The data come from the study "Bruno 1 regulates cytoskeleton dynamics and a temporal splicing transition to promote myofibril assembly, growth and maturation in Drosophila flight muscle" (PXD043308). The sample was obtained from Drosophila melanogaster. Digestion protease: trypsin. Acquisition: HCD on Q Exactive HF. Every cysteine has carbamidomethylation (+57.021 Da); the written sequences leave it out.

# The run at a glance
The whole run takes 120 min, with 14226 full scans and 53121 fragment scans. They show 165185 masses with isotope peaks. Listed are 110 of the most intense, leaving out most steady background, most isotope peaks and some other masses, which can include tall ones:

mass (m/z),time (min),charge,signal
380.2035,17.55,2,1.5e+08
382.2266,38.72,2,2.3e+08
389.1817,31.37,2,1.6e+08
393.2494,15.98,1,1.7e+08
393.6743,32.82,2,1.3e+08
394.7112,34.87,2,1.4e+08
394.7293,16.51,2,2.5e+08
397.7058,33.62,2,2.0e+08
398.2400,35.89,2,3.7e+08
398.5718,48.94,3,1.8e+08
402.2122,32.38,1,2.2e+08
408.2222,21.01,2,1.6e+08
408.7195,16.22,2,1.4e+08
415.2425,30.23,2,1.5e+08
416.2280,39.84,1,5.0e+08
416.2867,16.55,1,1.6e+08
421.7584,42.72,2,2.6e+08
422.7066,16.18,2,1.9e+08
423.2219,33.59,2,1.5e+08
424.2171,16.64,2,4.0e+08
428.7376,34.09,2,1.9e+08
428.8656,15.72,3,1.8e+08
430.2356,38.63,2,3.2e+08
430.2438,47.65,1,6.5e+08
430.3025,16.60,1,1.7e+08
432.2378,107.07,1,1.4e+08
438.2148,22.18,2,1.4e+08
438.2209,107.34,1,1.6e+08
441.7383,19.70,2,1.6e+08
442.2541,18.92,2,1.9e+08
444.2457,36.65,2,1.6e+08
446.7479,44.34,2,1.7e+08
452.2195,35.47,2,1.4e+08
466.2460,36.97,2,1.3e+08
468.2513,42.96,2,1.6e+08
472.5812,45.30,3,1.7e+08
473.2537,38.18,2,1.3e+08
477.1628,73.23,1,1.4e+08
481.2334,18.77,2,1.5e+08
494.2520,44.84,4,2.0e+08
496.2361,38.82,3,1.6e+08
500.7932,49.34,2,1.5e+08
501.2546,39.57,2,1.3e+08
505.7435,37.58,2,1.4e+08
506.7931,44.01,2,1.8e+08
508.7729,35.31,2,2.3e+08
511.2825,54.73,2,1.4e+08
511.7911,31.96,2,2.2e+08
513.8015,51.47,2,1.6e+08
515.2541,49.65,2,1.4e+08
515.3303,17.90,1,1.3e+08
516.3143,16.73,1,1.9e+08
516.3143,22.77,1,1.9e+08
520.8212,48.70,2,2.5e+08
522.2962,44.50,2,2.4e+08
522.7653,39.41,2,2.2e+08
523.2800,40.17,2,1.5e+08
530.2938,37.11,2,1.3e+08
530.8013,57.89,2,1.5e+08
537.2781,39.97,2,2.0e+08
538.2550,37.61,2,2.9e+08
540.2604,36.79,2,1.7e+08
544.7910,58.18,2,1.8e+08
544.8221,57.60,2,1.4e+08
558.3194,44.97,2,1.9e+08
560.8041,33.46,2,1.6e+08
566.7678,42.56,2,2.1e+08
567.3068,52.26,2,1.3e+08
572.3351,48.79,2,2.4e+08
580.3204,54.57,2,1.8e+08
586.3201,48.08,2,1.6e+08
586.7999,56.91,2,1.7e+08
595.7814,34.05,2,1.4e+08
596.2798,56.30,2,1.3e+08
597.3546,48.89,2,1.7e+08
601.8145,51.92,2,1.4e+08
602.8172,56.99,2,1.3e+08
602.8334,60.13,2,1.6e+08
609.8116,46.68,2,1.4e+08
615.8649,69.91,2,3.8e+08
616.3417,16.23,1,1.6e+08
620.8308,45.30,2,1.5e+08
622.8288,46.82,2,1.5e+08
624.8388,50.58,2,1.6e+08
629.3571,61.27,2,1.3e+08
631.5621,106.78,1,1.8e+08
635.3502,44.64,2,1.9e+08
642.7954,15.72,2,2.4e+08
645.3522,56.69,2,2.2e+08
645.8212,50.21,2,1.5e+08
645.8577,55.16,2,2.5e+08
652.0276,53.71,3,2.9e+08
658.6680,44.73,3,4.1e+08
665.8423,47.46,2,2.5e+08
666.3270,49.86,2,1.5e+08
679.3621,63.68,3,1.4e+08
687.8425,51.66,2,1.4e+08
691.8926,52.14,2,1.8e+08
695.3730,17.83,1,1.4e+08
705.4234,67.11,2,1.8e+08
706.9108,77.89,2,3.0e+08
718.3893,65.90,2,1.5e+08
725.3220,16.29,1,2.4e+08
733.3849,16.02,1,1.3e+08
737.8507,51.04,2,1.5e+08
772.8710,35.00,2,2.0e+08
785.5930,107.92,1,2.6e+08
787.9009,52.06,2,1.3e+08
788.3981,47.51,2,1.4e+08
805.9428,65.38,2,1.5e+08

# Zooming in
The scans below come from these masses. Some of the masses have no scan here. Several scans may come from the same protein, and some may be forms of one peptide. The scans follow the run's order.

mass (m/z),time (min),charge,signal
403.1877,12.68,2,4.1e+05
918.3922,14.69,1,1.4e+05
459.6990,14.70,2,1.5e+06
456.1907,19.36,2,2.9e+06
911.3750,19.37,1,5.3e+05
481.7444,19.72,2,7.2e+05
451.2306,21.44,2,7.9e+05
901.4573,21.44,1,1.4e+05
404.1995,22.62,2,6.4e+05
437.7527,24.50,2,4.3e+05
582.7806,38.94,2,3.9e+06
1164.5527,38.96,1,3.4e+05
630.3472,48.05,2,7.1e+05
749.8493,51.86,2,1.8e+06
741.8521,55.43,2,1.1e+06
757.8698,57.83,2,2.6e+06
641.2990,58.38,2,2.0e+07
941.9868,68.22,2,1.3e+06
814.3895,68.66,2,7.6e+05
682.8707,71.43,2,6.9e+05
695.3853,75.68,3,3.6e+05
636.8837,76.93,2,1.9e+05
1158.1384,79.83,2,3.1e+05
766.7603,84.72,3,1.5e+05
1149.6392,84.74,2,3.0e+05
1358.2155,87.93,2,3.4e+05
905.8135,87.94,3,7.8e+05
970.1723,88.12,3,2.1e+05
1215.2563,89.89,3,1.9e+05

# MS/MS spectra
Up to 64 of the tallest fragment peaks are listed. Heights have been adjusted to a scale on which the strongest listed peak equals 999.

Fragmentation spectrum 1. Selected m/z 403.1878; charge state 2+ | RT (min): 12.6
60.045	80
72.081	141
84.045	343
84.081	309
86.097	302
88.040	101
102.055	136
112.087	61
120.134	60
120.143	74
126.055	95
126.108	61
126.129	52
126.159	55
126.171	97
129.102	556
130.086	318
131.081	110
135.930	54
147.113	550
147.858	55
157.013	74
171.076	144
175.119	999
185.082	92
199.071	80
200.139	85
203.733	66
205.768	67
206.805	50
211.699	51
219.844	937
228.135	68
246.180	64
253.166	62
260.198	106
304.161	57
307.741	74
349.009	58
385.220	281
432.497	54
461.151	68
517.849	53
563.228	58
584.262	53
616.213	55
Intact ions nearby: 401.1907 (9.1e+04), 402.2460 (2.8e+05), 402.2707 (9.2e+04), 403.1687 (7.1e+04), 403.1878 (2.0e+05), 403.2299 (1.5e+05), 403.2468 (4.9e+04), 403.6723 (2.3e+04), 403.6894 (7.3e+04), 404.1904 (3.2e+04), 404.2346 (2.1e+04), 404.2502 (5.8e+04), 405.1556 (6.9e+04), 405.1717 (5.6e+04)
Proposed peptide: none found

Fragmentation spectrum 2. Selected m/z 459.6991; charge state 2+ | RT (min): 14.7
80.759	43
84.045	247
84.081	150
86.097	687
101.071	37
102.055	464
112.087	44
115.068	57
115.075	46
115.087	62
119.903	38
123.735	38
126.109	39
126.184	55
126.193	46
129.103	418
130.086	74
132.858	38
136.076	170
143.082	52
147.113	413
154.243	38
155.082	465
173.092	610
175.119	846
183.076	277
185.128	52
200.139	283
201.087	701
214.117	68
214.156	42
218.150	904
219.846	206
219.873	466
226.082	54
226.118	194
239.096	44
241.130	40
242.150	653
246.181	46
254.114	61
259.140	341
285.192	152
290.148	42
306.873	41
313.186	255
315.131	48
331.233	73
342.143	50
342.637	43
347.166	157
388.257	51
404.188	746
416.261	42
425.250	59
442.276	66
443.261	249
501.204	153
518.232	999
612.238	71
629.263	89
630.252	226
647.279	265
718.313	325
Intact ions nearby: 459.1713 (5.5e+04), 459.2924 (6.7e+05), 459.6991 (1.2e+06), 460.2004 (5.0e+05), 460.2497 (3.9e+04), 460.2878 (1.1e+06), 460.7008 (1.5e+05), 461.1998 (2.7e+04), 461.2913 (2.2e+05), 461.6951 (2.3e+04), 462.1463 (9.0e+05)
Proposed peptide: EAAENGGDR
Match confidence: 99%
Protein: Heat shock protein 68 (Hsp68, O97125)
What each peak is:
80.759	43 = ?
84.045	247 = E-H2O immonium
84.081	150 = ?
86.097	687 = ?
101.071	37 = ?
102.055	464 = a(1)
112.087	44 = R-NH3 immonium
115.068	57 = ?
115.075	46 = ?
115.087	62 = internal-AA-CO
119.903	38 = ?
123.735	38 = ?
126.109	39 = ?
126.184	55 = ?
126.193	46 = ?
129.103	418 = ?
130.086	74 = ?
132.858	38 = ?
136.076	170 = ?
143.082	52 = internal-AA
147.113	413 = ?
154.243	38 = ?
155.082	465 = ?
173.092	610 = a(2)
175.119	846 = y(1)
183.076	277 = b(2)-H2O
185.128	52 = ?
200.139	283 = ?
201.087	701 = b(2)
214.117	68 = ?
214.156	42 = ?
218.150	904 = ?
219.846	206 = ?
219.873	466 = ?
226.082	54 = ?
226.118	194 = ?
239.096	44 = ?
241.130	40 = ?
242.150	653 = ?
246.181	46 = ?
254.114	61 = b(3)-H2O
259.140	341 = ?
285.192	152 = ?
290.148	42 = y(2)
306.873	41 = ?
313.186	255 = ?
315.131	48 = y(6)-H2O++
331.233	73 = ?
342.143	50 = ?
342.637	43 = ?
347.166	157 = y(3)
388.257	51 = ?
404.188	746 = y(4)
416.261	42 = ?
425.250	59 = ?
442.276	66 = ?
443.261	249 = ?
501.204	153 = y(5)-NH3
518.232	999 = y(5)
612.238	71 = ?
629.263	89 = b(7)
630.252	226 = y(6)-NH3
647.279	265 = y(6)
718.313	325 = y(7)

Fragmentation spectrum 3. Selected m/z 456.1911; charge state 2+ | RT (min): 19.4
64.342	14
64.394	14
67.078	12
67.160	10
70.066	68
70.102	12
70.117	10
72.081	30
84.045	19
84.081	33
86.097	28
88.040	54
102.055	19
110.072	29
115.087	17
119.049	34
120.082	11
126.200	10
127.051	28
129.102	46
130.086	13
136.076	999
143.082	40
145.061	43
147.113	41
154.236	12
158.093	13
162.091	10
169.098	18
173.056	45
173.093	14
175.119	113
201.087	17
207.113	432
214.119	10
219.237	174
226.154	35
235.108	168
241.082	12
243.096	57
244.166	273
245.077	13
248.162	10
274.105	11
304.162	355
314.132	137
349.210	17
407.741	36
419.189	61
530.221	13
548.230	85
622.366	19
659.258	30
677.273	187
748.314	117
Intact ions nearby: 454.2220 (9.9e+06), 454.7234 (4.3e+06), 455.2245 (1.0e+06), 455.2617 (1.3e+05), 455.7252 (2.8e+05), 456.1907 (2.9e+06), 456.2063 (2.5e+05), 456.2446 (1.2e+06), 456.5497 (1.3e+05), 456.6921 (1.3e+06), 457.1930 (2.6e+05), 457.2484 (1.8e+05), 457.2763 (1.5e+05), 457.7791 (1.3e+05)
Proposed peptide: YAEEDER
Match confidence: 99%
Protein: Heat shock protein 68 (Hsp68, O97125)
What each peak is:
64.342	14 = ?
64.394	14 = ?
67.078	12 = ?
67.160	10 = ?
70.066	68 = ?
70.102	12 = ?
70.117	10 = ?
72.081	30 = ?
84.045	19 = E-H2O immonium
84.081	33 = ?
86.097	28 = ?
88.040	54 = D immonium
102.055	19 = E immonium
110.072	29 = ?
115.087	17 = ?
119.049	34 = ?
120.082	11 = ?
126.200	10 = ?
127.051	28 = ?
129.102	46 = ?
130.086	13 = ?
136.076	999 = Y immonium
143.082	40 = ?
145.061	43 = ?
147.113	41 = ?
154.236	12 = ?
158.093	13 = y(1)-NH3
162.091	10 = ?
169.098	18 = ?
173.056	45 = ?
173.093	14 = internal-AE-CO
175.119	113 = y(1)
201.087	17 = internal-AE
207.113	432 = a(2)
214.119	10 = ?
219.237	174 = ?
226.154	35 = ?
235.108	168 = b(2)
241.082	12 = ?
243.096	57 = ?
244.166	273 = ?
245.077	13 = internal-ED
248.162	10 = ?
274.105	11 = ?
304.162	355 = y(2)
314.132	137 = ?
349.210	17 = ?
407.741	36 = ?
419.189	61 = y(3)
530.221	13 = y(4)-H2O
548.230	85 = y(4)
622.366	19 = ?
659.258	30 = y(5)-H2O
677.273	187 = y(5)
748.314	117 = y(6)

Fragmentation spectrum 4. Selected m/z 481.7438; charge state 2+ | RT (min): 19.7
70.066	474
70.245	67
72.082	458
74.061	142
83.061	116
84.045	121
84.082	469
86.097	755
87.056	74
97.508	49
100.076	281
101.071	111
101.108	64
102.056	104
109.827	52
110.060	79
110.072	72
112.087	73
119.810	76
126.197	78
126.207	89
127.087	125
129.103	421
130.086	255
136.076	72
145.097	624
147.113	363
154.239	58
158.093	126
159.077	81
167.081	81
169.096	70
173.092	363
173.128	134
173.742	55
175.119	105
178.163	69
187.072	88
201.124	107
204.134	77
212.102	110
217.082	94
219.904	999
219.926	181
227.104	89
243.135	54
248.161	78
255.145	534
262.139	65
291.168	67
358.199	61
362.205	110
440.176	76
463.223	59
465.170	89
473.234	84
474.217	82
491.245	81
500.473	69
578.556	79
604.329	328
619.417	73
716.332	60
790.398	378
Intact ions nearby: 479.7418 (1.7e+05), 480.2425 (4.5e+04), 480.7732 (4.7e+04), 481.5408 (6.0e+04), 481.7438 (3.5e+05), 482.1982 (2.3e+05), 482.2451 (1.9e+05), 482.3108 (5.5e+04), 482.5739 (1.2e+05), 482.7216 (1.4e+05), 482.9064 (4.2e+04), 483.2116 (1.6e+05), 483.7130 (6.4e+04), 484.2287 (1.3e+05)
Proposed peptide: ATGELENTK
Match confidence: 99%
Protein: Proteasome-associated protein ECM29 homolog (CG8858, Q9V677)
What each peak is:
70.066	474 = ?
70.245	67 = ?
72.082	458 = ?
74.061	142 = T immonium
83.061	116 = ?
84.045	121 = E-H2O immonium
84.082	469 = K-NH3 immonium
86.097	755 = L/I immonium
87.056	74 = N immonium
97.508	49 = ?
100.076	281 = ?
101.071	111 = ?
101.108	64 = K immonium
102.056	104 = E immonium
109.827	52 = ?
110.060	79 = ?
110.072	72 = ?
112.087	73 = ?
119.810	76 = ?
126.197	78 = ?
126.207	89 = ?
127.087	125 = ?
129.103	421 = y(1)-H2O
130.086	255 = y(1)-NH3
136.076	72 = ?
145.097	624 = a(2)
147.113	363 = y(1)
154.239	58 = ?
158.093	126 = ?
159.077	81 = ?
167.081	81 = ?
169.096	70 = ?
173.092	363 = b(2)
173.128	134 = ?
173.742	55 = ?
175.119	105 = ?
178.163	69 = ?
187.072	88 = ?
201.124	107 = ?
204.134	77 = ?
212.102	110 = b(3)-H2O
217.082	94 = ?
219.904	999 = ?
219.926	181 = ?
227.104	89 = ?
243.135	54 = ?
248.161	78 = y(2)
255.145	534 = ?
262.139	65 = ?
291.168	67 = ?
358.199	61 = ?
362.205	110 = y(3)
440.176	76 = ?
463.223	59 = ?
465.170	89 = ?
473.234	84 = parent-NH3++
474.217	82 = y(4)-NH3
491.245	81 = y(4)
500.473	69 = ?
578.556	79 = ?
604.329	328 = y(5)
619.417	73 = ?
716.332	60 = ?
790.398	378 = y(7)

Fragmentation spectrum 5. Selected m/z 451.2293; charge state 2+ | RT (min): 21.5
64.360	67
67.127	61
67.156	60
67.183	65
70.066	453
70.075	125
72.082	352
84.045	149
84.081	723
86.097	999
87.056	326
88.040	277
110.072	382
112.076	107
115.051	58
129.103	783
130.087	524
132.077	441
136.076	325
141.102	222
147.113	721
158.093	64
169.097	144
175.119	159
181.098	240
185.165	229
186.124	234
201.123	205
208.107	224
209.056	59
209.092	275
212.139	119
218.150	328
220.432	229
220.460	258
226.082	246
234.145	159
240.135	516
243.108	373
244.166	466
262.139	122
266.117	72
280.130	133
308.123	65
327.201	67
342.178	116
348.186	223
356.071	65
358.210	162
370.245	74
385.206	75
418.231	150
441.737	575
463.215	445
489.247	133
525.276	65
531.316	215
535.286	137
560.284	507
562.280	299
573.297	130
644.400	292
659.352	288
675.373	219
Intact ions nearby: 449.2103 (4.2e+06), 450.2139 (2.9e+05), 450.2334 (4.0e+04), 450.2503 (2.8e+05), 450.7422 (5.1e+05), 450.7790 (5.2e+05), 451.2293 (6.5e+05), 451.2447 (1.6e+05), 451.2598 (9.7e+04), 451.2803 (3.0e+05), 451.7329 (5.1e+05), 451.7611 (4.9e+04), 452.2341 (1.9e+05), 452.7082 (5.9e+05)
Proposed peptide: NQVAMNPK
Match confidence: 90%
Protein: Heat shock protein 68 (Hsp68, O97125)
What each peak is:
64.360	67 = ?
67.127	61 = ?
67.156	60 = ?
67.183	65 = ?
70.066	453 = P immonium
70.075	125 = ?
72.082	352 = V immonium
84.045	149 = Q-NH3 immonium
84.081	723 = K-NH3 immonium
86.097	999 = ?
87.056	326 = a(1)
88.040	277 = ?
110.072	382 = ?
112.076	107 = ?
115.051	58 = ?
129.103	783 = y(1)-H2O
130.087	524 = y(1)-NH3
132.077	441 = ?
136.076	325 = ?
141.102	222 = ?
147.113	721 = y(1)
158.093	64 = ?
169.097	144 = ?
175.119	159 = ?
181.098	240 = ?
185.165	229 = ?
186.124	234 = ?
201.123	205 = ?
208.107	224 = ?
209.056	59 = ?
209.092	275 = ?
212.139	119 = ?
218.150	328 = ?
220.432	229 = ?
220.460	258 = ?
226.082	246 = b(2)-NH3
234.145	159 = ?
240.135	516 = ?
243.108	373 = b(2)
244.166	466 = y(2)
262.139	122 = ?
266.117	72 = ?
280.130	133 = ?
308.123	65 = ?
327.201	67 = ?
342.178	116 = b(3)
348.186	223 = ?
356.071	65 = ?
358.210	162 = y(3)
370.245	74 = ?
385.206	75 = ?
418.231	150 = ?
441.737	575 = ?
463.215	445 = ?
489.247	133 = y(4)
525.276	65 = ?
531.316	215 = ?
535.286	137 = ?
560.284	507 = y(5)
562.280	299 = ?
573.297	130 = ?
644.400	292 = ?
659.352	288 = y(6)
675.373	219 = ?

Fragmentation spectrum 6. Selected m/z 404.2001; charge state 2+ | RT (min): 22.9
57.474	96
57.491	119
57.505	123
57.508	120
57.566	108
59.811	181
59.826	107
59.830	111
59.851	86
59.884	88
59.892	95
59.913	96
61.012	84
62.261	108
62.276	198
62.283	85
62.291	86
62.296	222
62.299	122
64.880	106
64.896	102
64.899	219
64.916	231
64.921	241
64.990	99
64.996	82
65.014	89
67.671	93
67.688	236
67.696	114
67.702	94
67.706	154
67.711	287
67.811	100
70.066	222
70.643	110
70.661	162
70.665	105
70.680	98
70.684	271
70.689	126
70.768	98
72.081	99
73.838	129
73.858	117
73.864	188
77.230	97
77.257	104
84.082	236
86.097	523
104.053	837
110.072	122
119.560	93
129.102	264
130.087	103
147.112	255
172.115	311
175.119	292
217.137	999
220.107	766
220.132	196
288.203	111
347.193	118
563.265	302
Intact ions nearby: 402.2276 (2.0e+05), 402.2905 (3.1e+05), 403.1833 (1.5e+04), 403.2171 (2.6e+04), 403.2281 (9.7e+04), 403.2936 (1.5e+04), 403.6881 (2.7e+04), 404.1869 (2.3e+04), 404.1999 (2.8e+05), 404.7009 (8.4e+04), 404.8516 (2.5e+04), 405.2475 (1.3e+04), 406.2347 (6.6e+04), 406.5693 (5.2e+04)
Proposed peptide: MLSEAEK
Match confidence: 75%
Protein: Heat shock protein 68 (Hsp68, O97125) (or a close relative), if the peptide is right
What each peak is:
57.474	96 = ?
57.491	119 = ?
57.505	123 = ?
57.508	120 = ?
57.566	108 = ?
59.811	181 = ?
59.826	107 = ?
59.830	111 = ?
59.851	86 = ?
59.884	88 = ?
59.892	95 = ?
59.913	96 = ?
61.012	84 = ?
62.261	108 = ?
62.276	198 = ?
62.283	85 = ?
62.291	86 = ?
62.296	222 = ?
62.299	122 = ?
64.880	106 = ?
64.896	102 = ?
64.899	219 = ?
64.916	231 = ?
64.921	241 = ?
64.990	99 = ?
64.996	82 = ?
65.014	89 = ?
67.671	93 = ?
67.688	236 = ?
67.696	114 = ?
67.702	94 = ?
67.706	154 = ?
67.711	287 = ?
67.811	100 = ?
70.066	222 = ?
70.643	110 = ?
70.661	162 = ?
70.665	105 = ?
70.680	98 = ?
70.684	271 = ?
70.689	126 = ?
70.768	98 = ?
72.081	99 = ?
73.838	129 = ?
73.858	117 = ?
73.864	188 = ?
77.230	97 = ?
77.257	104 = ?
84.082	236 = K-NH3 immonium
86.097	523 = L/I immonium
104.053	837 = M immonium
110.072	122 = ?
119.560	93 = ?
129.102	264 = y(1)-H2O
130.087	103 = y(1)-NH3
147.112	255 = y(1)
172.115	311 = ?
175.119	292 = ?
217.137	999 = a(2)
220.107	766 = ?
220.132	196 = ?
288.203	111 = ?
347.193	118 = y(3)
563.265	302 = y(5)

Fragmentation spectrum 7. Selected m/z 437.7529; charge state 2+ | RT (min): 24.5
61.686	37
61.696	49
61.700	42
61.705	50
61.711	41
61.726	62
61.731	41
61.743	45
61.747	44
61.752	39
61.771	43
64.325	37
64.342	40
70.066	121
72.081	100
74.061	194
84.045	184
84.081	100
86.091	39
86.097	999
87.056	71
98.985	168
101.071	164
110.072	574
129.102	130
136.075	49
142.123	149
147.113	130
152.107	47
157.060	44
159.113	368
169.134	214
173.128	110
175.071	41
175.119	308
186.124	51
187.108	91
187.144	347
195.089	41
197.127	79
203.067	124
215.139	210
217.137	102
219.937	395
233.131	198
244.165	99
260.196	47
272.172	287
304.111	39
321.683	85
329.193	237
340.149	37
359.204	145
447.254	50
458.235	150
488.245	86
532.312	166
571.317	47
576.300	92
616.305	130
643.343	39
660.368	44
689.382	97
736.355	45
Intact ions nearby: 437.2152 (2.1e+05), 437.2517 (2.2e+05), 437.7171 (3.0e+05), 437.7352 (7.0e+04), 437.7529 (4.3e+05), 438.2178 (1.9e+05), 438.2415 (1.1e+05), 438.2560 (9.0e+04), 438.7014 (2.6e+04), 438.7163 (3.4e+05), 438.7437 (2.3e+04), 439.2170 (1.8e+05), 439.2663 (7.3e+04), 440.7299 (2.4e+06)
Proposed peptide: LTQGTNLK
Match confidence: 95%
Protein: DEAD box protein 21E2 (Dbp21E2, Q9VPT3)
What each peak is:
61.686	37 = ?
61.696	49 = ?
61.700	42 = ?
61.705	50 = ?
61.711	41 = ?
61.726	62 = ?
61.731	41 = ?
61.743	45 = ?
61.747	44 = ?
61.752	39 = ?
61.771	43 = ?
64.325	37 = ?
64.342	40 = ?
70.066	121 = ?
72.081	100 = ?
74.061	194 = T immonium
84.045	184 = Q-NH3 immonium
84.081	100 = K-NH3 immonium
86.091	39 = ?
86.097	999 = L/I immonium
87.056	71 = N immonium
98.985	168 = ?
101.071	164 = Q immonium
110.072	574 = ?
129.102	130 = y(1)-H2O
136.075	49 = ?
142.123	149 = ?
147.113	130 = y(1)
152.107	47 = ?
157.060	44 = ?
159.113	368 = ?
169.134	214 = ?
173.128	110 = ?
175.071	41 = ?
175.119	308 = ?
186.124	51 = ?
187.108	91 = ?
187.144	347 = a(2)
195.089	41 = ?
197.127	79 = b(2)-H2O
203.067	124 = ?
215.139	210 = b(2)
217.137	102 = ?
219.937	395 = ?
233.131	198 = ?
244.165	99 = ?
260.196	47 = y(2)
272.172	287 = ?
304.111	39 = ?
321.683	85 = y(6)-H2O++
329.193	237 = ?
340.149	37 = ?
359.204	145 = ?
447.254	50 = ?
458.235	150 = ?
488.245	86 = ?
532.312	166 = y(5)
571.317	47 = ?
576.300	92 = ?
616.305	130 = ?
643.343	39 = y(6)-NH3
660.368	44 = y(6)
689.382	97 = ?
736.355	45 = ?

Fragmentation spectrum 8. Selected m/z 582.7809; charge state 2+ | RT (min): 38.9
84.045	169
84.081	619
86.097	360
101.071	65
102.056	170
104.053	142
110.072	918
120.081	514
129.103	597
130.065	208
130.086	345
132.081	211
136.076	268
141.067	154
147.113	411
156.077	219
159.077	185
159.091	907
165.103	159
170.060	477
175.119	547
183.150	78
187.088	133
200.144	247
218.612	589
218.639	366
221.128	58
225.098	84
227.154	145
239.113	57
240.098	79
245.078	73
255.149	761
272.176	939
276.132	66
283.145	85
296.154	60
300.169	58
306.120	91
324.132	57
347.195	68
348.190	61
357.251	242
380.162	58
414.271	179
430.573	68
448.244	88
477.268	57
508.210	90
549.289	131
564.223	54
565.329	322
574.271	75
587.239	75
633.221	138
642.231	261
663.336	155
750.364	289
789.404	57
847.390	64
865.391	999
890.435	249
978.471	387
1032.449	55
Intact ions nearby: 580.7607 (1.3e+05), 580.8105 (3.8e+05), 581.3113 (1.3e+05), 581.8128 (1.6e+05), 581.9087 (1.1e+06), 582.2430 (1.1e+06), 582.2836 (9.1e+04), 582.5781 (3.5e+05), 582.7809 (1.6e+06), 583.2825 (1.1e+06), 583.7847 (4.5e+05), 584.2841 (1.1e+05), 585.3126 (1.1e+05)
Proposed peptide: WLDSNTTAEK
Match confidence: 99%
Protein: Heat shock protein 68 (Hsp68, O97125) (or a close relative)
What each peak is:
84.045	169 = E-H2O immonium
84.081	619 = K-NH3 immonium
86.097	360 = L/I immonium
101.071	65 = ?
102.056	170 = E immonium
104.053	142 = ?
110.072	918 = ?
120.081	514 = ?
129.103	597 = y(1)-H2O
130.065	208 = ?
130.086	345 = y(1)-NH3
132.081	211 = ?
136.076	268 = ?
141.067	154 = ?
147.113	411 = y(1)
156.077	219 = ?
159.077	185 = ?
159.091	907 = W immonium
165.103	159 = ?
170.060	477 = ?
175.119	547 = ?
183.150	78 = ?
187.088	133 = ?
200.144	247 = ?
218.612	589 = ?
218.639	366 = ?
221.128	58 = ?
225.098	84 = ?
227.154	145 = ?
239.113	57 = ?
240.098	79 = ?
245.078	73 = ?
255.149	761 = ?
272.176	939 = a(2)
276.132	66 = ?
283.145	85 = ?
296.154	60 = ?
300.169	58 = b(2)
306.120	91 = ?
324.132	57 = ?
347.195	68 = y(3)
348.190	61 = ?
357.251	242 = ?
380.162	58 = ?
414.271	179 = ?
430.573	68 = ?
448.244	88 = y(4)
477.268	57 = ?
508.210	90 = ?
549.289	131 = y(5)
564.223	54 = ?
565.329	322 = ?
574.271	75 = parent-NH3++
587.239	75 = ?
633.221	138 = ?
642.231	261 = ?
663.336	155 = y(6)
750.364	289 = y(7)
789.404	57 = ?
847.390	64 = y(8)-H2O
865.391	999 = y(8)
890.435	249 = ?
978.471	387 = y(9)
1032.449	55 = ?

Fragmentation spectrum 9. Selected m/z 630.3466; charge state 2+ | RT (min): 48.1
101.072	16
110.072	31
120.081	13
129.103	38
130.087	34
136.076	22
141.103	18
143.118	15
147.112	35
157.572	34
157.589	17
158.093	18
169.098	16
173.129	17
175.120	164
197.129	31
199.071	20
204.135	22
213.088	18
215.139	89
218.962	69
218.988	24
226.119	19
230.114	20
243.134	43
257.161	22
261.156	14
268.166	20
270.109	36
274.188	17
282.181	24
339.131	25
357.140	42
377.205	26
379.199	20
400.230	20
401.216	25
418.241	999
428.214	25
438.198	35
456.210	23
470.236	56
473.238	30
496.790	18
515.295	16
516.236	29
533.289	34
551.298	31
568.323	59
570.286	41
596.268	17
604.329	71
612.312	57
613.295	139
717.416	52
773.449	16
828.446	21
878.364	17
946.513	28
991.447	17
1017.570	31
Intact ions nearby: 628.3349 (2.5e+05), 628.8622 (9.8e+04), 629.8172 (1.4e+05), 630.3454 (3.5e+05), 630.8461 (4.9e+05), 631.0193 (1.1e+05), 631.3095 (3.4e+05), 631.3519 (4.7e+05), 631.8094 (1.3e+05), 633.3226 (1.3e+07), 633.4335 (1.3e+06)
Proposed peptide: ELATQIAGVTEK
Match confidence: 99%
Protein: DEAD box protein 21E2 (Dbp21E2, Q9VPT3)
What each peak is:
101.072	16 = Q immonium
110.072	31 = ?
120.081	13 = ?
129.103	38 = y(1)-H2O
130.087	34 = y(1)-NH3
136.076	22 = ?
141.103	18 = ?
143.118	15 = ?
147.112	35 = y(1)
157.572	34 = ?
157.589	17 = ?
158.093	18 = ?
169.098	16 = ?
173.129	17 = ?
175.120	164 = ?
197.129	31 = ?
199.071	20 = ?
204.135	22 = ?
213.088	18 = ?
215.139	89 = a(2)
218.962	69 = ?
218.988	24 = ?
226.119	19 = ?
230.114	20 = ?
243.134	43 = b(2)
257.161	22 = ?
261.156	14 = ?
268.166	20 = ?
270.109	36 = ?
274.188	17 = ?
282.181	24 = ?
339.131	25 = ?
357.140	42 = ?
377.205	26 = y(3)
379.199	20 = ?
400.230	20 = ?
401.216	25 = ?
418.241	999 = ?
428.214	25 = ?
438.198	35 = ?
456.210	23 = ?
470.236	56 = ?
473.238	30 = ?
496.790	18 = ?
515.295	16 = ?
516.236	29 = ?
533.289	34 = y(5)
551.298	31 = ?
568.323	59 = ?
570.286	41 = ?
596.268	17 = ?
604.329	71 = y(6)
612.312	57 = ?
613.295	139 = ?
717.416	52 = y(7)
773.449	16 = ?
828.446	21 = y(8)-NH3
878.364	17 = ?
946.513	28 = y(9)
991.447	17 = ?
1017.570	31 = y(10)

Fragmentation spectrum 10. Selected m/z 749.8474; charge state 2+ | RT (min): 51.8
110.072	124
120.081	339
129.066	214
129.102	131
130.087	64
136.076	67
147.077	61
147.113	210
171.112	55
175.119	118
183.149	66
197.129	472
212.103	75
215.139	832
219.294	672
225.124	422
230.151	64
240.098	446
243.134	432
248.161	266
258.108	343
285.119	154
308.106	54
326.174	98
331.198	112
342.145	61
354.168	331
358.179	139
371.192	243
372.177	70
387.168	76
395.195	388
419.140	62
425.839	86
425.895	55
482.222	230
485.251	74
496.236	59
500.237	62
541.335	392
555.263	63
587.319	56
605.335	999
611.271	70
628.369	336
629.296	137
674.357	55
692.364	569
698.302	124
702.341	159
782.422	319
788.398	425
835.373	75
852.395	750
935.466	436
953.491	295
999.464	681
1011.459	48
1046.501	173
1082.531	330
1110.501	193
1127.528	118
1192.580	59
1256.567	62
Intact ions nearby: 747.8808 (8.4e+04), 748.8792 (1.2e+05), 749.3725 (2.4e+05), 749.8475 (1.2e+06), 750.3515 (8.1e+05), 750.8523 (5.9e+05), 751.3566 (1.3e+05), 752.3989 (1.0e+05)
Proposed peptide: ELEQFCSPIM[+15.9949]TK
Match confidence: 99%
Protein: Heat shock protein 68 (Hsp68, O97125)
What each peak is:
110.072	124 = ?
120.081	339 = F immonium
129.066	214 = ?
129.102	131 = y(1)-H2O
130.087	64 = y(1)-NH3
136.076	67 = ?
147.077	61 = ?
147.113	210 = y(1)
171.112	55 = ?
175.119	118 = ?
183.149	66 = ?
197.129	472 = ?
212.103	75 = ?
215.139	832 = a(2)
219.294	672 = ?
225.124	422 = b(2)-H2O
230.151	64 = y(2)-H2O
240.098	446 = internal-EQ-H2O
243.134	432 = b(2)
248.161	266 = y(2)
258.108	343 = internal-EQ
285.119	154 = ?
308.106	54 = internal-FC
326.174	98 = ?
331.198	112 = y(3)-CH4SO
342.145	61 = ?
354.168	331 = b(3)-H2O
358.179	139 = internal-PIM[+15.9949]
371.192	243 = internal-LEQ
372.177	70 = b(3)
387.168	76 = ?
395.195	388 = y(3)
419.140	62 = ?
425.839	86 = ?
425.895	55 = ?
482.222	230 = b(4)-H2O
485.251	74 = ?
496.236	59 = ?
500.237	62 = b(4)
541.335	392 = y(5)-CH4SO
555.263	63 = y(9)-H2O++
587.319	56 = y(5)-H2O
605.335	999 = y(5)
611.271	70 = ?
628.369	336 = y(6)-CH4SO
629.296	137 = b(5)-H2O
674.357	55 = y(6)-H2O
692.364	569 = y(6)
698.302	124 = ?
702.341	159 = ?
782.422	319 = ?
788.398	425 = y(7)-CH4SO
835.373	75 = y(7)-NH3
852.395	750 = y(7)
935.466	436 = y(8)-CH4SO
953.491	295 = ?
999.464	681 = y(8)
1011.459	48 = ?
1046.501	173 = ?
1082.531	330 = ?
1110.501	193 = y(9)-NH3
1127.528	118 = y(9)
1192.580	59 = ?
1256.567	62 = y(10)

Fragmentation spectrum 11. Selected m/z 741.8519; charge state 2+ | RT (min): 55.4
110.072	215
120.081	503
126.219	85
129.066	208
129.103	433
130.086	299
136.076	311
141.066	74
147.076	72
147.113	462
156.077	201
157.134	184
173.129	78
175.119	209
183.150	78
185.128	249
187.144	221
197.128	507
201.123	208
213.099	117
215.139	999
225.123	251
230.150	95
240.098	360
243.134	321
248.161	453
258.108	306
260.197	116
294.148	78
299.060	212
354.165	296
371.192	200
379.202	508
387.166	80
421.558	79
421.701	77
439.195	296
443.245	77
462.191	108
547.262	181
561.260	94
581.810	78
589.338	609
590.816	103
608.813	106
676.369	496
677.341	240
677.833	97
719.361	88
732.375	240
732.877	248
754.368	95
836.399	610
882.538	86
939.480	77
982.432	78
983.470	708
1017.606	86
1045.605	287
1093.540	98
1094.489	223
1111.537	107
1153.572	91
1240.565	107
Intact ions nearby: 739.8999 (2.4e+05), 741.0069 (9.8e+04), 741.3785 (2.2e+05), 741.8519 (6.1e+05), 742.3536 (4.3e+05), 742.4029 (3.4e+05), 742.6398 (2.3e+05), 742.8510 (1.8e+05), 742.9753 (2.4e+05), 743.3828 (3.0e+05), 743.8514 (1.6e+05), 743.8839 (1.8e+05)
Compared with scan 10, this peptide measures about 15.99 Da lighter. Shared peaks include scan 10's b(2), y(1) and y(2). Shifted by that mass: scan 10's y(3) to 379.202, y(5) to 589.338, y(6) to 676.369, y(7) to 836.399, y(8) to 983.470.
Proposed peptide: ELEQFCSPIMTK
Match confidence: 99%
Protein: Heat shock protein 68 (Hsp68, O97125)
What each peak is:
110.072	215 = ?
120.081	503 = F immonium
126.219	85 = ?
129.066	208 = ?
129.103	433 = y(1)-H2O
130.086	299 = y(1)-NH3
136.076	311 = ?
141.066	74 = ?
147.076	72 = ?
147.113	462 = y(1)
156.077	201 = ?
157.134	184 = ?
173.129	78 = ?
175.119	209 = ?
183.150	78 = ?
185.128	249 = ?
187.144	221 = ?
197.128	507 = ?
201.123	208 = ?
213.099	117 = ?
215.139	999 = a(2)
225.123	251 = b(2)-H2O
230.150	95 = y(2)-H2O
240.098	360 = internal-EQ-H2O
243.134	321 = b(2)
248.161	453 = y(2)
258.108	306 = internal-EQ
260.197	116 = ?
294.148	78 = ?
299.060	212 = ?
354.165	296 = b(3)-H2O
371.192	200 = internal-LEQ
379.202	508 = y(3)
387.166	80 = ?
421.558	79 = ?
421.701	77 = ?
439.195	296 = ?
443.245	77 = ?
462.191	108 = ?
547.262	181 = y(9)-H2O++
561.260	94 = ?
581.810	78 = ?
589.338	609 = y(5)
590.816	103 = ?
608.813	106 = ?
676.369	496 = y(6)
677.341	240 = y(11)++
677.833	97 = ?
719.361	88 = ?
732.375	240 = ?
732.877	248 = ?
754.368	95 = ?
836.399	610 = y(7)
882.538	86 = ?
939.480	77 = ?
982.432	78 = ?
983.470	708 = y(8)
1017.606	86 = ?
1045.605	287 = ?
1093.540	98 = ?
1094.489	223 = y(9)-NH3
1111.537	107 = y(9)
1153.572	91 = ?
1240.565	107 = y(10)

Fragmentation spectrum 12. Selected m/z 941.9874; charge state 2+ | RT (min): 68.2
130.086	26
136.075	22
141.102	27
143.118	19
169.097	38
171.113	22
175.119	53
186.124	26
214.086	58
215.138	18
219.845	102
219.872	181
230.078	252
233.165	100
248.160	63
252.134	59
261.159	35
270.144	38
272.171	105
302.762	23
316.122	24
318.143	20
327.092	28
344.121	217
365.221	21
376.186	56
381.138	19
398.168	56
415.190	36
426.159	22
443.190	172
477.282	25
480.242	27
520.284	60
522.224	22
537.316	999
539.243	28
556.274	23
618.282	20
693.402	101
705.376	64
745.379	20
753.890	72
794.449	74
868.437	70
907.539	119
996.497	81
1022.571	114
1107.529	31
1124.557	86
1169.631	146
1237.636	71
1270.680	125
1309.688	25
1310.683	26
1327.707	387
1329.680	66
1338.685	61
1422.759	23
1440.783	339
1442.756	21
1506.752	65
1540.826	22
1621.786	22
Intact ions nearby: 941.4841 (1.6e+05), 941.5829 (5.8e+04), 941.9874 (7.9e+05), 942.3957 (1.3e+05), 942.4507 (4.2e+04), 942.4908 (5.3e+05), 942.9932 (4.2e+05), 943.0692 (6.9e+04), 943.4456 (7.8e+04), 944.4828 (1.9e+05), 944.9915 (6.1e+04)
Proposed peptide: DNNVLGTFDLTGVPPAPR
Match confidence: 99%
Protein: Heat shock protein 68 (Hsp68, O97125)
What each peak is:
130.086	26 = ?
136.075	22 = ?
141.102	27 = internal-PA-CO
143.118	19 = internal-LG-CO
169.097	38 = internal-PA
171.113	22 = internal-LG
175.119	53 = y(1)
186.124	26 = ?
214.086	58 = ?
215.138	18 = internal-LT
219.845	102 = ?
219.872	181 = ?
230.078	252 = b(2)
233.165	100 = ?
248.160	63 = ?
252.134	59 = ?
261.159	35 = ?
270.144	38 = ?
272.171	105 = y(2)
302.762	23 = ?
316.122	24 = a(3)
318.143	20 = ?
327.092	28 = b(3)-NH3
344.121	217 = b(3)
365.221	21 = internal-VPPA
376.186	56 = internal-FDL
381.138	19 = ?
398.168	56 = ?
415.190	36 = ?
426.159	22 = b(4)-NH3
443.190	172 = b(4)
477.282	25 = ?
480.242	27 = ?
520.284	60 = y(5)-NH3
522.224	22 = ?
537.316	999 = y(5)
539.243	28 = b(5)-NH3
556.274	23 = b(5)
618.282	20 = ?
693.402	101 = y(7)
705.376	64 = ?
745.379	20 = ?
753.890	72 = ?
794.449	74 = y(8)
868.437	70 = ?
907.539	119 = y(9)
996.497	81 = ?
1022.571	114 = y(10)
1107.529	31 = ?
1124.557	86 = ?
1169.631	146 = y(11)
1237.636	71 = ?
1270.680	125 = y(12)
1309.688	25 = y(13)-H2O
1310.683	26 = y(13)-NH3
1327.707	387 = y(13)
1329.680	66 = ?
1338.685	61 = ?
1422.759	23 = ?
1440.783	339 = y(14)
1442.756	21 = ?
1506.752	65 = ?
1540.826	22 = ?
1621.786	22 = ?

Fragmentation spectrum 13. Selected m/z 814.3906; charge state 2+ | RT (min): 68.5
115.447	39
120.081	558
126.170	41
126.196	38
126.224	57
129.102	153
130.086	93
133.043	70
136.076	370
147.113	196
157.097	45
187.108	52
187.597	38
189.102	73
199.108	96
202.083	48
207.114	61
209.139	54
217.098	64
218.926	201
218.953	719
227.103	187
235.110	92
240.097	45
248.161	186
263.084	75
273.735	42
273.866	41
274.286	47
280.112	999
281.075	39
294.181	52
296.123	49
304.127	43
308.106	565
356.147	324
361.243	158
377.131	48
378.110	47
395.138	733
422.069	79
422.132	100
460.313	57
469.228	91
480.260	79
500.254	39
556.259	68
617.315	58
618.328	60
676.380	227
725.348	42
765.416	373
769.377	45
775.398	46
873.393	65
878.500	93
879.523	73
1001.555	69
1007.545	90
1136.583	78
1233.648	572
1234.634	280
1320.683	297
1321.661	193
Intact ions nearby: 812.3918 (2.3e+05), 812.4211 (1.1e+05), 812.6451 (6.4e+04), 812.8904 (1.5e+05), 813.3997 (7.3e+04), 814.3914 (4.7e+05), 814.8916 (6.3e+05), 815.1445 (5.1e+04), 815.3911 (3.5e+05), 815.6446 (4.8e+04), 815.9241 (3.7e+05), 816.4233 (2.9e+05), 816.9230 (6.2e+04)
Proposed peptide: CFSPEEISSMVLTK
Match confidence: 99%
Protein: Heat shock protein 68 (Hsp68, O97125)
What each peak is:
115.447	39 = ?
120.081	558 = F immonium
126.170	41 = ?
126.196	38 = ?
126.224	57 = ?
129.102	153 = y(1)-H2O
130.086	93 = y(1)-NH3
133.043	70 = a(1)
136.076	370 = ?
147.113	196 = y(1)
157.097	45 = ?
187.108	52 = ?
187.597	38 = ?
189.102	73 = ?
199.108	96 = internal-PE-CO
202.083	48 = ?
207.114	61 = internal-FS-CO
209.139	54 = ?
217.098	64 = internal-FS-H2O
218.926	201 = ?
218.953	719 = ?
227.103	187 = internal-PE
235.110	92 = internal-FS
240.097	45 = ?
248.161	186 = y(2)
263.084	75 = ?
273.735	42 = ?
273.866	41 = ?
274.286	47 = ?
280.112	999 = a(2)
281.075	39 = ?
294.181	52 = ?
296.123	49 = ?
304.127	43 = ?
308.106	565 = b(2)
356.147	324 = internal-PEE
361.243	158 = y(3)
377.131	48 = b(3)-H2O
378.110	47 = ?
395.138	733 = b(3)
422.069	79 = ?
422.132	100 = ?
460.313	57 = y(4)
469.228	91 = internal-PEEI
480.260	79 = ?
500.254	39 = ?
556.259	68 = internal-PEEIS
617.315	58 = ?
618.328	60 = ?
676.380	227 = ?
725.348	42 = ?
765.416	373 = y(7)
769.377	45 = ?
775.398	46 = ?
873.393	65 = ?
878.500	93 = y(8)
879.523	73 = ?
1001.555	69 = ?
1007.545	90 = y(9)
1136.583	78 = y(10)
1233.648	572 = y(11)
1234.634	280 = ?
1320.683	297 = y(12)
1321.661	193 = ?

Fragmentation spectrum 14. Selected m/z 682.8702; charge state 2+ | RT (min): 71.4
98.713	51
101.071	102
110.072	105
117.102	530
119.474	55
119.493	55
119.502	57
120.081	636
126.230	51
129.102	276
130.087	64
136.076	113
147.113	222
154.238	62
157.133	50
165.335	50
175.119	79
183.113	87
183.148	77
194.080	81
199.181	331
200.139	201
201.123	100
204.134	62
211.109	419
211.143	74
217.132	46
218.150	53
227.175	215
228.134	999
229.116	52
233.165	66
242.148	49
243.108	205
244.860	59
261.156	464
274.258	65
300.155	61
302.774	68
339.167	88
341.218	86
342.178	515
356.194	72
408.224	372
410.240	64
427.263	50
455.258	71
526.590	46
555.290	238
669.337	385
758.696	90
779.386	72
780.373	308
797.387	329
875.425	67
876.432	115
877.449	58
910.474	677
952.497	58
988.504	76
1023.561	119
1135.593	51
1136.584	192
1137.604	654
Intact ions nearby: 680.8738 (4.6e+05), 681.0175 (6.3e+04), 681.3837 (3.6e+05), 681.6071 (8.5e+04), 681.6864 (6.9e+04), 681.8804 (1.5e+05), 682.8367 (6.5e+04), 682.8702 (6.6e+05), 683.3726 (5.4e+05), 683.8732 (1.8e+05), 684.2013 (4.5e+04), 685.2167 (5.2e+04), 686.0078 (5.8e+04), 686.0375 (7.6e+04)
Proposed peptide: VQNLLQNFFGGK
Match confidence: 99%
Protein: Heat shock protein 68 (Hsp68, O97125)
What each peak is:
98.713	51 = ?
101.071	102 = Q immonium
110.072	105 = ?
117.102	530 = ?
119.474	55 = ?
119.493	55 = ?
119.502	57 = ?
120.081	636 = F immonium
126.230	51 = ?
129.102	276 = y(1)-H2O
130.087	64 = y(1)-NH3
136.076	113 = ?
147.113	222 = y(1)
154.238	62 = ?
157.133	50 = ?
165.335	50 = ?
175.119	79 = ?
183.113	87 = ?
183.148	77 = ?
194.080	81 = ?
199.181	331 = internal-LL-CO
200.139	201 = a(2)
201.123	100 = ?
204.134	62 = y(2)
211.109	419 = b(2)-NH3
211.143	74 = ?
217.132	46 = ?
218.150	53 = ?
227.175	215 = internal-LL
228.134	999 = b(2)
229.116	52 = ?
233.165	66 = ?
242.148	49 = internal-LQ
243.108	205 = internal-QN
244.860	59 = ?
261.156	464 = y(3)
274.258	65 = ?
300.155	61 = ?
302.774	68 = ?
339.167	88 = ?
341.218	86 = internal-NLL
342.178	515 = b(3)
356.194	72 = internal-QNL
408.224	372 = y(4)
410.240	64 = ?
427.263	50 = a(4)
455.258	71 = b(4)
526.590	46 = ?
555.290	238 = y(5)
669.337	385 = y(6)
758.696	90 = ?
779.386	72 = ?
780.373	308 = y(7)-NH3
797.387	329 = y(7)
875.425	67 = ?
876.432	115 = ?
877.449	58 = ?
910.474	677 = y(8)
952.497	58 = ?
988.504	76 = ?
1023.561	119 = y(9)
1135.593	51 = ?
1136.584	192 = ?
1137.604	654 = y(10)

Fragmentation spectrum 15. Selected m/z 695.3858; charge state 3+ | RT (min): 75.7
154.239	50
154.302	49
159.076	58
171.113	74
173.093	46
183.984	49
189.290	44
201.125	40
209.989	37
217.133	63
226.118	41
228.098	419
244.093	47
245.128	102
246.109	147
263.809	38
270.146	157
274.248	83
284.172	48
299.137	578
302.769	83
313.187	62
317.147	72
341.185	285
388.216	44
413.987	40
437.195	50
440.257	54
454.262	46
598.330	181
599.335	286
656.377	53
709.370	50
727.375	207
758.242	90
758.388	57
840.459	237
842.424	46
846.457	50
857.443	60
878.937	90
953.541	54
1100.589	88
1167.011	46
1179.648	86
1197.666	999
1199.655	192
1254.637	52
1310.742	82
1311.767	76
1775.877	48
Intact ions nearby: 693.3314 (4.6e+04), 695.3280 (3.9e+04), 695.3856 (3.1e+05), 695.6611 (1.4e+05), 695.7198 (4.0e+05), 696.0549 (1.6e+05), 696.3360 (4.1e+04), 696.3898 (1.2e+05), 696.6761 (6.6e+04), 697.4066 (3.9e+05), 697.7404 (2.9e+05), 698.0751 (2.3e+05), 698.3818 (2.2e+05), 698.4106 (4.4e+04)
Proposed peptide: SGTAVASSILPFLLETGVGHK
Match confidence: 99%
Protein: Proteasome-associated protein ECM29 homolog (CG8858, Q9V677)
What each peak is:
154.239	50 = ?
154.302	49 = ?
159.076	58 = internal-GT
171.113	74 = internal-AV
173.093	46 = internal-TA
183.984	49 = ?
189.290	44 = ?
201.125	40 = internal-SI
209.989	37 = ?
217.133	63 = internal-PF-CO
226.118	41 = ?
228.098	419 = b(3)-H2O
244.093	47 = ?
245.128	102 = internal-PF
246.109	147 = b(3)
263.809	38 = ?
270.146	157 = ?
274.248	83 = ?
284.172	48 = y(2)
299.137	578 = b(4)-H2O
302.769	83 = ?
313.187	62 = ?
317.147	72 = b(4)
341.185	285 = ?
388.216	44 = ?
413.987	40 = ?
437.195	50 = ?
440.257	54 = y(4)
454.262	46 = ?
598.330	181 = y(6)
599.335	286 = y(11)++
656.377	53 = ?
709.370	50 = y(7)-H2O
727.375	207 = y(7)
758.242	90 = ?
758.388	57 = ?
840.459	237 = y(8)
842.424	46 = ?
846.457	50 = ?
857.443	60 = ?
878.937	90 = ?
953.541	54 = y(9)
1100.589	88 = ?
1167.011	46 = ?
1179.648	86 = y(11)-H2O
1197.666	999 = y(11)
1199.655	192 = ?
1254.637	52 = ?
1310.742	82 = y(12)
1311.767	76 = ?
1775.877	48 = ?

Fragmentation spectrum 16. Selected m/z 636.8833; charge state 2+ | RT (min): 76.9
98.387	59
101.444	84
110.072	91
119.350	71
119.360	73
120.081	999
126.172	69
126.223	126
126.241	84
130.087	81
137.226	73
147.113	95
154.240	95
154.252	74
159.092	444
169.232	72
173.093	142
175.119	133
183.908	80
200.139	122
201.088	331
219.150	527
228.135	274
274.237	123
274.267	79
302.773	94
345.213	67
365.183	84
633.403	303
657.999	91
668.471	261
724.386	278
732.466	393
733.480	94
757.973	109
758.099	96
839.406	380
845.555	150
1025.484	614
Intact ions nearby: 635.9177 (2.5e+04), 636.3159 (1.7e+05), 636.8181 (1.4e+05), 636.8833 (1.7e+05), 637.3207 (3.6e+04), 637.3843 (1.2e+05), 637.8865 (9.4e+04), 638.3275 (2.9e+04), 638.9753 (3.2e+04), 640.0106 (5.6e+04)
Proposed peptide: EALNIVLM[+15.9949]LIK
Match confidence: 99%
Protein: Proteasome-associated protein ECM29 homolog (CG8858, Q9V677)
What each peak is:
98.387	59 = ?
101.444	84 = ?
110.072	91 = ?
119.350	71 = ?
119.360	73 = ?
120.081	999 = ?
126.172	69 = ?
126.223	126 = ?
126.241	84 = ?
130.087	81 = y(1)-NH3
137.226	73 = ?
147.113	95 = y(1)
154.240	95 = ?
154.252	74 = ?
159.092	444 = ?
169.232	72 = ?
173.093	142 = a(2)
175.119	133 = ?
183.908	80 = ?
200.139	122 = ?
201.088	331 = b(2)
219.150	527 = ?
228.135	274 = ?
274.237	123 = ?
274.267	79 = ?
302.773	94 = ?
345.213	67 = ?
365.183	84 = ?
633.403	303 = y(5)
657.999	91 = ?
668.471	261 = y(6)-CH4SO
724.386	278 = ?
732.466	393 = y(6)
733.480	94 = ?
757.973	109 = ?
758.099	96 = ?
839.406	380 = ?
845.555	150 = y(7)
1025.484	614 = ?

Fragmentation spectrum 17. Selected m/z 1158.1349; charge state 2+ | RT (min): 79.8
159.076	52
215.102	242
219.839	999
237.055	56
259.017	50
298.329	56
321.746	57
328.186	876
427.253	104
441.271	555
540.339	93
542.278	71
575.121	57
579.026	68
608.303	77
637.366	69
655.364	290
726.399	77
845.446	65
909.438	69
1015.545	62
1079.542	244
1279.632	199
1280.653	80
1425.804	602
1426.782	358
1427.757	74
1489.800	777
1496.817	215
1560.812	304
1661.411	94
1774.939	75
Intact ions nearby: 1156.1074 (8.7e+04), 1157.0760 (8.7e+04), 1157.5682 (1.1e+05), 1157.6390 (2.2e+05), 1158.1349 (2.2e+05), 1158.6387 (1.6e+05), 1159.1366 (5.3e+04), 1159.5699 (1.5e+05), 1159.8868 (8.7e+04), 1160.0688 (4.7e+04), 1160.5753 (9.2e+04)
Proposed peptide: DVLLVDVAPLSLGIETAGGVM[+15.9949]TK selected as M+1
Match confidence: 99%
Protein: Heat shock protein 68 (Hsp68, O97125) (or a close relative)
What each peak is:
159.076	52 = ?
215.102	242 = b(2)
219.839	999 = ?
237.055	56 = ?
259.017	50 = ?
298.329	56 = ?
321.746	57 = ?
328.186	876 = b(3)
427.253	104 = internal-LVDV
441.271	555 = b(4)
540.339	93 = b(5)
542.278	71 = ?
575.121	57 = ?
579.026	68 = ?
608.303	77 = y(6)
637.366	69 = b(6)-H2O
655.364	290 = b(6)
726.399	77 = ?
845.446	65 = ?
909.438	69 = y(9)
1015.545	62 = y(11)-CH4SO
1079.542	244 = y(11)
1279.632	199 = y(13)
1280.653	80 = ?
1425.804	602 = ?
1426.782	358 = ?
1427.757	74 = ?
1489.800	777 = y(15)
1496.817	215 = ?
1560.812	304 = y(16)
1661.411	94 = ?
1774.939	75 = y(18)

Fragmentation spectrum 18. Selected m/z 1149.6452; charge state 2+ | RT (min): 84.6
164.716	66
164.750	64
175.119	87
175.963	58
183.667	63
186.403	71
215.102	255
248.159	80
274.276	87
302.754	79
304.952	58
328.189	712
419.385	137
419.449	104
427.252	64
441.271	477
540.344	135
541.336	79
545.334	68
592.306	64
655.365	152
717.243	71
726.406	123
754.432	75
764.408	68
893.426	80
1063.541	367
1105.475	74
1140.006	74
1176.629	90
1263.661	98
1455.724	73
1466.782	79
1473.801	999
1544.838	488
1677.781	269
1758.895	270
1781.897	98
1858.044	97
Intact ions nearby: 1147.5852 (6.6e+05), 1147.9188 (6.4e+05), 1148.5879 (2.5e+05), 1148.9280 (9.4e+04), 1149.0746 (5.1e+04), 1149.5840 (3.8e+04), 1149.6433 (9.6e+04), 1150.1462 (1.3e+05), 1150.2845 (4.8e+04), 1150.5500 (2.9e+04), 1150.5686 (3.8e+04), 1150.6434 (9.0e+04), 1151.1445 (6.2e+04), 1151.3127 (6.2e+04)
Proposed peptide: DVLLVDVAPLSLGIETAGGVMTK
Match confidence: 90%
Protein: Heat shock protein 68 (Hsp68, O97125) (or a close relative)
What each peak is:
164.716	66 = ?
164.750	64 = ?
175.119	87 = ?
175.963	58 = ?
183.667	63 = ?
186.403	71 = ?
215.102	255 = b(2)
248.159	80 = y(2)
274.276	87 = ?
302.754	79 = ?
304.952	58 = ?
328.189	712 = b(3)
419.385	137 = ?
419.449	104 = ?
427.252	64 = internal-LVDV
441.271	477 = b(4)
540.344	135 = b(5)
541.336	79 = ?
545.334	68 = ?
592.306	64 = y(6)
655.365	152 = b(6)
717.243	71 = ?
726.406	123 = ?
754.432	75 = b(7)
764.408	68 = y(8)
893.426	80 = y(9)
1063.541	367 = y(11)
1105.475	74 = ?
1140.006	74 = ?
1176.629	90 = y(12)
1263.661	98 = y(13)
1455.724	73 = ?
1466.782	79 = ?
1473.801	999 = y(15)
1544.838	488 = y(16)
1677.781	269 = ?
1758.895	270 = ?
1781.897	98 = ?
1858.044	97 = ?

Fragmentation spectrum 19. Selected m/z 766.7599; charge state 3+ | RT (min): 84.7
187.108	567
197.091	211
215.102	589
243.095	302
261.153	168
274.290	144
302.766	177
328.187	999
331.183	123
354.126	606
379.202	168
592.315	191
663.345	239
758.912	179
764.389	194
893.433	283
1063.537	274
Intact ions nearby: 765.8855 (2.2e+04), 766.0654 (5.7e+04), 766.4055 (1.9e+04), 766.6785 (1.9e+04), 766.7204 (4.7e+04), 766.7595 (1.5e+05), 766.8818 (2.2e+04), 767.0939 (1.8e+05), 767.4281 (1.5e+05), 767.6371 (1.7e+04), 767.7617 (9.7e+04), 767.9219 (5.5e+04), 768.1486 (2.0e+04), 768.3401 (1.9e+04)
The same neutral mass as scan 18, at another charge and at about the same time. Shared peaks include that scan's b(2), b(3), y(6), y(9) and y(11).
Proposed peptide: DVLLVDVAPLSLGIETAGGVMTK
Match confidence: 90%
Protein: Heat shock protein 68 (Hsp68, O97125) (or a close relative)
What each peak is:
187.108	567 = a(2)
197.091	211 = b(2)-H2O
215.102	589 = b(2)
243.095	302 = ?
261.153	168 = ?
274.290	144 = ?
302.766	177 = ?
328.187	999 = b(3)
331.183	123 = ?
354.126	606 = ?
379.202	168 = y(3)
592.315	191 = y(6)
663.345	239 = y(7)
758.912	179 = ?
764.389	194 = y(8)
893.433	283 = y(9)
1063.537	274 = y(11)

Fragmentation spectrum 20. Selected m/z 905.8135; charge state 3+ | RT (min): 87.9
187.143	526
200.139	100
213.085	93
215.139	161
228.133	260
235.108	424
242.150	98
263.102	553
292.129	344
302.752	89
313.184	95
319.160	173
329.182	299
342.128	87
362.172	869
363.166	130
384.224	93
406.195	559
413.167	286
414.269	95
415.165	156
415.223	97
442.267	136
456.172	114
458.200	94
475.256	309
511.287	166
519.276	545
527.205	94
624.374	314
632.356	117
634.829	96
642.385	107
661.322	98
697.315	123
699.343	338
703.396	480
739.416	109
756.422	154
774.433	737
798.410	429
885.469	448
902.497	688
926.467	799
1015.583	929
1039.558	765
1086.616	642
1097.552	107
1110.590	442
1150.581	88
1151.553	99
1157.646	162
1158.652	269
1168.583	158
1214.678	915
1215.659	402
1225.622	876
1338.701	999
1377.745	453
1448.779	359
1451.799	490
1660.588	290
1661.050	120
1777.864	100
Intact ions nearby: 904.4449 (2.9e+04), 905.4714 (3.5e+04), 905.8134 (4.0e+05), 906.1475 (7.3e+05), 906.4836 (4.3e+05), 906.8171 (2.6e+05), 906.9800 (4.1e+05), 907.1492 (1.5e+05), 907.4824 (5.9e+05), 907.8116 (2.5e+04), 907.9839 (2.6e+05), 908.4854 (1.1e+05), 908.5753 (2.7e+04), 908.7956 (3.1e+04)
Proposed peptide: TLNLSINPDEAVAYGAAIQAAILSGDK
Match confidence: 99%
Protein: Heat shock protein 68 (Hsp68, O97125)
What each peak is:
187.143	526 = a(2)
200.139	100 = internal-LN-CO
213.085	93 = internal-PD
215.139	161 = b(2)
228.133	260 = internal-LN
235.108	424 = internal-AY
242.150	98 = internal-IQ
263.102	553 = ?
292.129	344 = internal-AYG
302.752	89 = ?
313.184	95 = ?
319.160	173 = y(3)
329.182	299 = b(3)
342.128	87 = internal-PDE
362.172	869 = ?
363.166	130 = internal-AYGA
384.224	93 = internal-AAIQ
406.195	559 = y(4)
413.167	286 = internal-PDEA
414.269	95 = a(4)
415.165	156 = ?
415.223	97 = ?
442.267	136 = b(4)
456.172	114 = internal-NPDE
458.200	94 = ?
475.256	309 = ?
511.287	166 = b(5)-H2O
519.276	545 = y(5)
527.205	94 = ?
624.374	314 = b(6)-H2O
632.356	117 = y(6)
634.829	96 = ?
642.385	107 = b(6)
661.322	98 = ?
697.315	123 = ?
699.343	338 = ?
703.396	480 = y(7)
739.416	109 = ?
756.422	154 = b(7)
774.433	737 = y(8)
798.410	429 = ?
885.469	448 = y(9)-NH3
902.497	688 = y(9)
926.467	799 = ?
1015.583	929 = y(10)
1039.558	765 = ?
1086.616	642 = y(11)
1097.552	107 = b(10)
1110.590	442 = ?
1150.581	88 = b(11)-H2O
1151.553	99 = b(11)-NH3
1157.646	162 = y(12)
1158.652	269 = ?
1168.583	158 = b(11)
1214.678	915 = y(13)
1215.659	402 = ?
1225.622	876 = ?
1338.701	999 = b(13)
1377.745	453 = y(14)
1448.779	359 = y(15)
1451.799	490 = ?
1660.588	290 = ?
1661.050	120 = ?
1777.864	100 = ?

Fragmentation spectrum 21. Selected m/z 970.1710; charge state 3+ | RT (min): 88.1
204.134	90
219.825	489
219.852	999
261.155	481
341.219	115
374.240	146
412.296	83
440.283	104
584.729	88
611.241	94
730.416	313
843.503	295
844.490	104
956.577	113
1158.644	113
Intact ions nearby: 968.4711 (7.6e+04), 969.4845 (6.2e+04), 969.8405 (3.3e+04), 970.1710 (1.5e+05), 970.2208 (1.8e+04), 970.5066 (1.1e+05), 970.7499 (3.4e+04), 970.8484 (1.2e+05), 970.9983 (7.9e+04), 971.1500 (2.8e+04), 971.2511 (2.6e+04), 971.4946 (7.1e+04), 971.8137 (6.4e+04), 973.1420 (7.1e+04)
Proposed peptide: GLGLVYSISDSGSQSDLANSLLDQLIGGK selected as M+1
Match confidence: 80%
Close rivals: GLGLVYSISDSGSQSDLAN[+0.9840]SLLDQLIGGK [10%]
The 1 Da shift has two readings: isotope or deamidation.
Protein: Proteasome-associated protein ECM29 homolog (CG8858, Q9V677)
What each peak is (best match):
204.134	90 = y(2)
219.825	489 = ?
219.852	999 = ?
261.155	481 = y(3)
341.219	115 = b(4)
374.240	146 = y(4)
412.296	83 = ?
440.283	104 = b(5)
584.729	88 = ?
611.241	94 = ?
730.416	313 = y(7)
843.503	295 = y(8)
844.490	104 = ?
956.577	113 = y(9)
1158.644	113 = ?

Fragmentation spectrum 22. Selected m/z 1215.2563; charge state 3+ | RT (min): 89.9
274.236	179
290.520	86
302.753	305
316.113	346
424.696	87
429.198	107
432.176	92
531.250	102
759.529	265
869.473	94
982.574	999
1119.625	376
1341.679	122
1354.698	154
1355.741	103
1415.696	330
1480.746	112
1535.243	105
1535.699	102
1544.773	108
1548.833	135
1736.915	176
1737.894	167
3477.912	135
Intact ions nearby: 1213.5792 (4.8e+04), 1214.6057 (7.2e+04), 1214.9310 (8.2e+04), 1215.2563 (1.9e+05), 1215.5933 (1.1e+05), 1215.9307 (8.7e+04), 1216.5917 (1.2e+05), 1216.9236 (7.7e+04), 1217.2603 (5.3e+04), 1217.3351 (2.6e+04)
Proposed peptide: GEELQQEMQTVDEFLESTGMQIHPQLLENLR selected as M+1
Match confidence: 55%
Close rivals: GEELQQEMQ[+0.9840]TVDEFLESTGMQIHPQLLENLR [5%]
The 1 Da shift has two readings: isotope or deamidation.
Protein: DEAD box protein 21E2 (Dbp21E2, Q9VPT3), if the peptide is right
What each peak is (best match):
274.236	179 = ?
290.520	86 = ?
302.753	305 = ?
316.113	346 = b(3)
424.696	87 = ?
429.198	107 = b(4)
432.176	92 = ?
531.250	102 = ?
759.529	265 = ?
869.473	94 = ?
982.574	999 = y(8)
1119.625	376 = y(9)
1341.679	122 = ?
1354.698	154 = ?
1355.741	103 = ?
1415.696	330 = ?
1480.746	112 = ?
1535.243	105 = y(26)-NH3++
1535.699	102 = ?
1544.773	108 = ?
1548.833	135 = y(13)
1736.915	176 = y(15)
1737.894	167 = ?
3477.912	135 = ?

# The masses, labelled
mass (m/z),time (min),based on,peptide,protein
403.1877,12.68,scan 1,unlabelled,-
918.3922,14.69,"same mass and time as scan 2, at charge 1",EAAENGGDR,Hsp68
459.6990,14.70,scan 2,EAAENGGDR,Hsp68
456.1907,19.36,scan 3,YAEEDER,Hsp68
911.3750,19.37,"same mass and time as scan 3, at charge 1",YAEEDER,Hsp68
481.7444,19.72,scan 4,ATGELENTK,CG8858
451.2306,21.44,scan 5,NQVAMNPK,Hsp68
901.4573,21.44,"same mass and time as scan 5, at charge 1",NQVAMNPK,Hsp68
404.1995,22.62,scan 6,MLSEAEK (uncertain),"Hsp68 (or a close relative), if the peptide is right"
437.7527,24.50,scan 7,LTQGTNLK,Dbp21E2
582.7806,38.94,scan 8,WLDSNTTAEK,Hsp68 (or a close relative)
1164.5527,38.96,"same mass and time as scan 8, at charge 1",WLDSNTTAEK,Hsp68 (or a close relative)
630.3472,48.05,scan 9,ELATQIAGVTEK,Dbp21E2
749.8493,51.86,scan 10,ELEQFCSPIM[+15.9949]TK,Hsp68
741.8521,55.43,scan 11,ELEQFCSPIMTK,Hsp68
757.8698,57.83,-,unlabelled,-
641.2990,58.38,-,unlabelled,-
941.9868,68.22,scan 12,DNNVLGTFDLTGVPPAPR,Hsp68
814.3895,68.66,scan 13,CFSPEEISSMVLTK,Hsp68
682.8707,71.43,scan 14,VQNLLQNFFGGK,Hsp68
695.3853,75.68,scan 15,SGTAVASSILPFLLETGVGHK,CG8858
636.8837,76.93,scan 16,EALNIVLM[+15.9949]LIK,CG8858
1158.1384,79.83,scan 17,DVLLVDVAPLSLGIETAGGVM[+15.9949]TK selected as M+1,Hsp68 (or a close relative)
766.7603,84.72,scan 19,DVLLVDVAPLSLGIETAGGVMTK,Hsp68 (or a close relative)
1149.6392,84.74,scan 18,DVLLVDVAPLSLGIETAGGVMTK,Hsp68 (or a close relative)
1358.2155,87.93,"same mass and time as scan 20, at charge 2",TLNLSINPDEAVAYGAAIQAAILSGDK,Hsp68
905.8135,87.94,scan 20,TLNLSINPDEAVAYGAAIQAAILSGDK,Hsp68
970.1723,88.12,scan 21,GLGLVYSISDSGSQSDLANSLLDQLIGGK selected as M+1 (uncertain),CG8858
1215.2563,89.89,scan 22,GEELQQEMQTVDEFLESTGMQIHPQLLENLR selected as M+1 (uncertain),"Dbp21E2, if the peptide is right"

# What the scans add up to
- Scans 2, 3, 5, 8, 10, 11, 12, 13, 14, 17, 18, 19 and 20: 10 peptides of Heat shock protein 68 (Hsp68, O97125). These scans cover residues 54-61, 110-123, 344-382, 388-410, 450-467, 523-529, 549-557, 576-585 and 594-605 of its 635 residues. 2 of the peptides could also come from a close relative. Scan 6 may belong here too.
- Scans 4, 15, 16 and 21: 4 peptides of Proteasome-associated protein ECM29 homolog (CG8858, Q9V677). These scans cover residues 1008-1036, 1268-1288, 1325-1333 and 1827-1837 of its 1890 residues.
- Scans 7 and 9: 2 peptides of DEAD box protein 21E2 (Dbp21E2, Q9VPT3). These scans cover residues 195-214 of its 536 residues. Scan 22 may belong here too.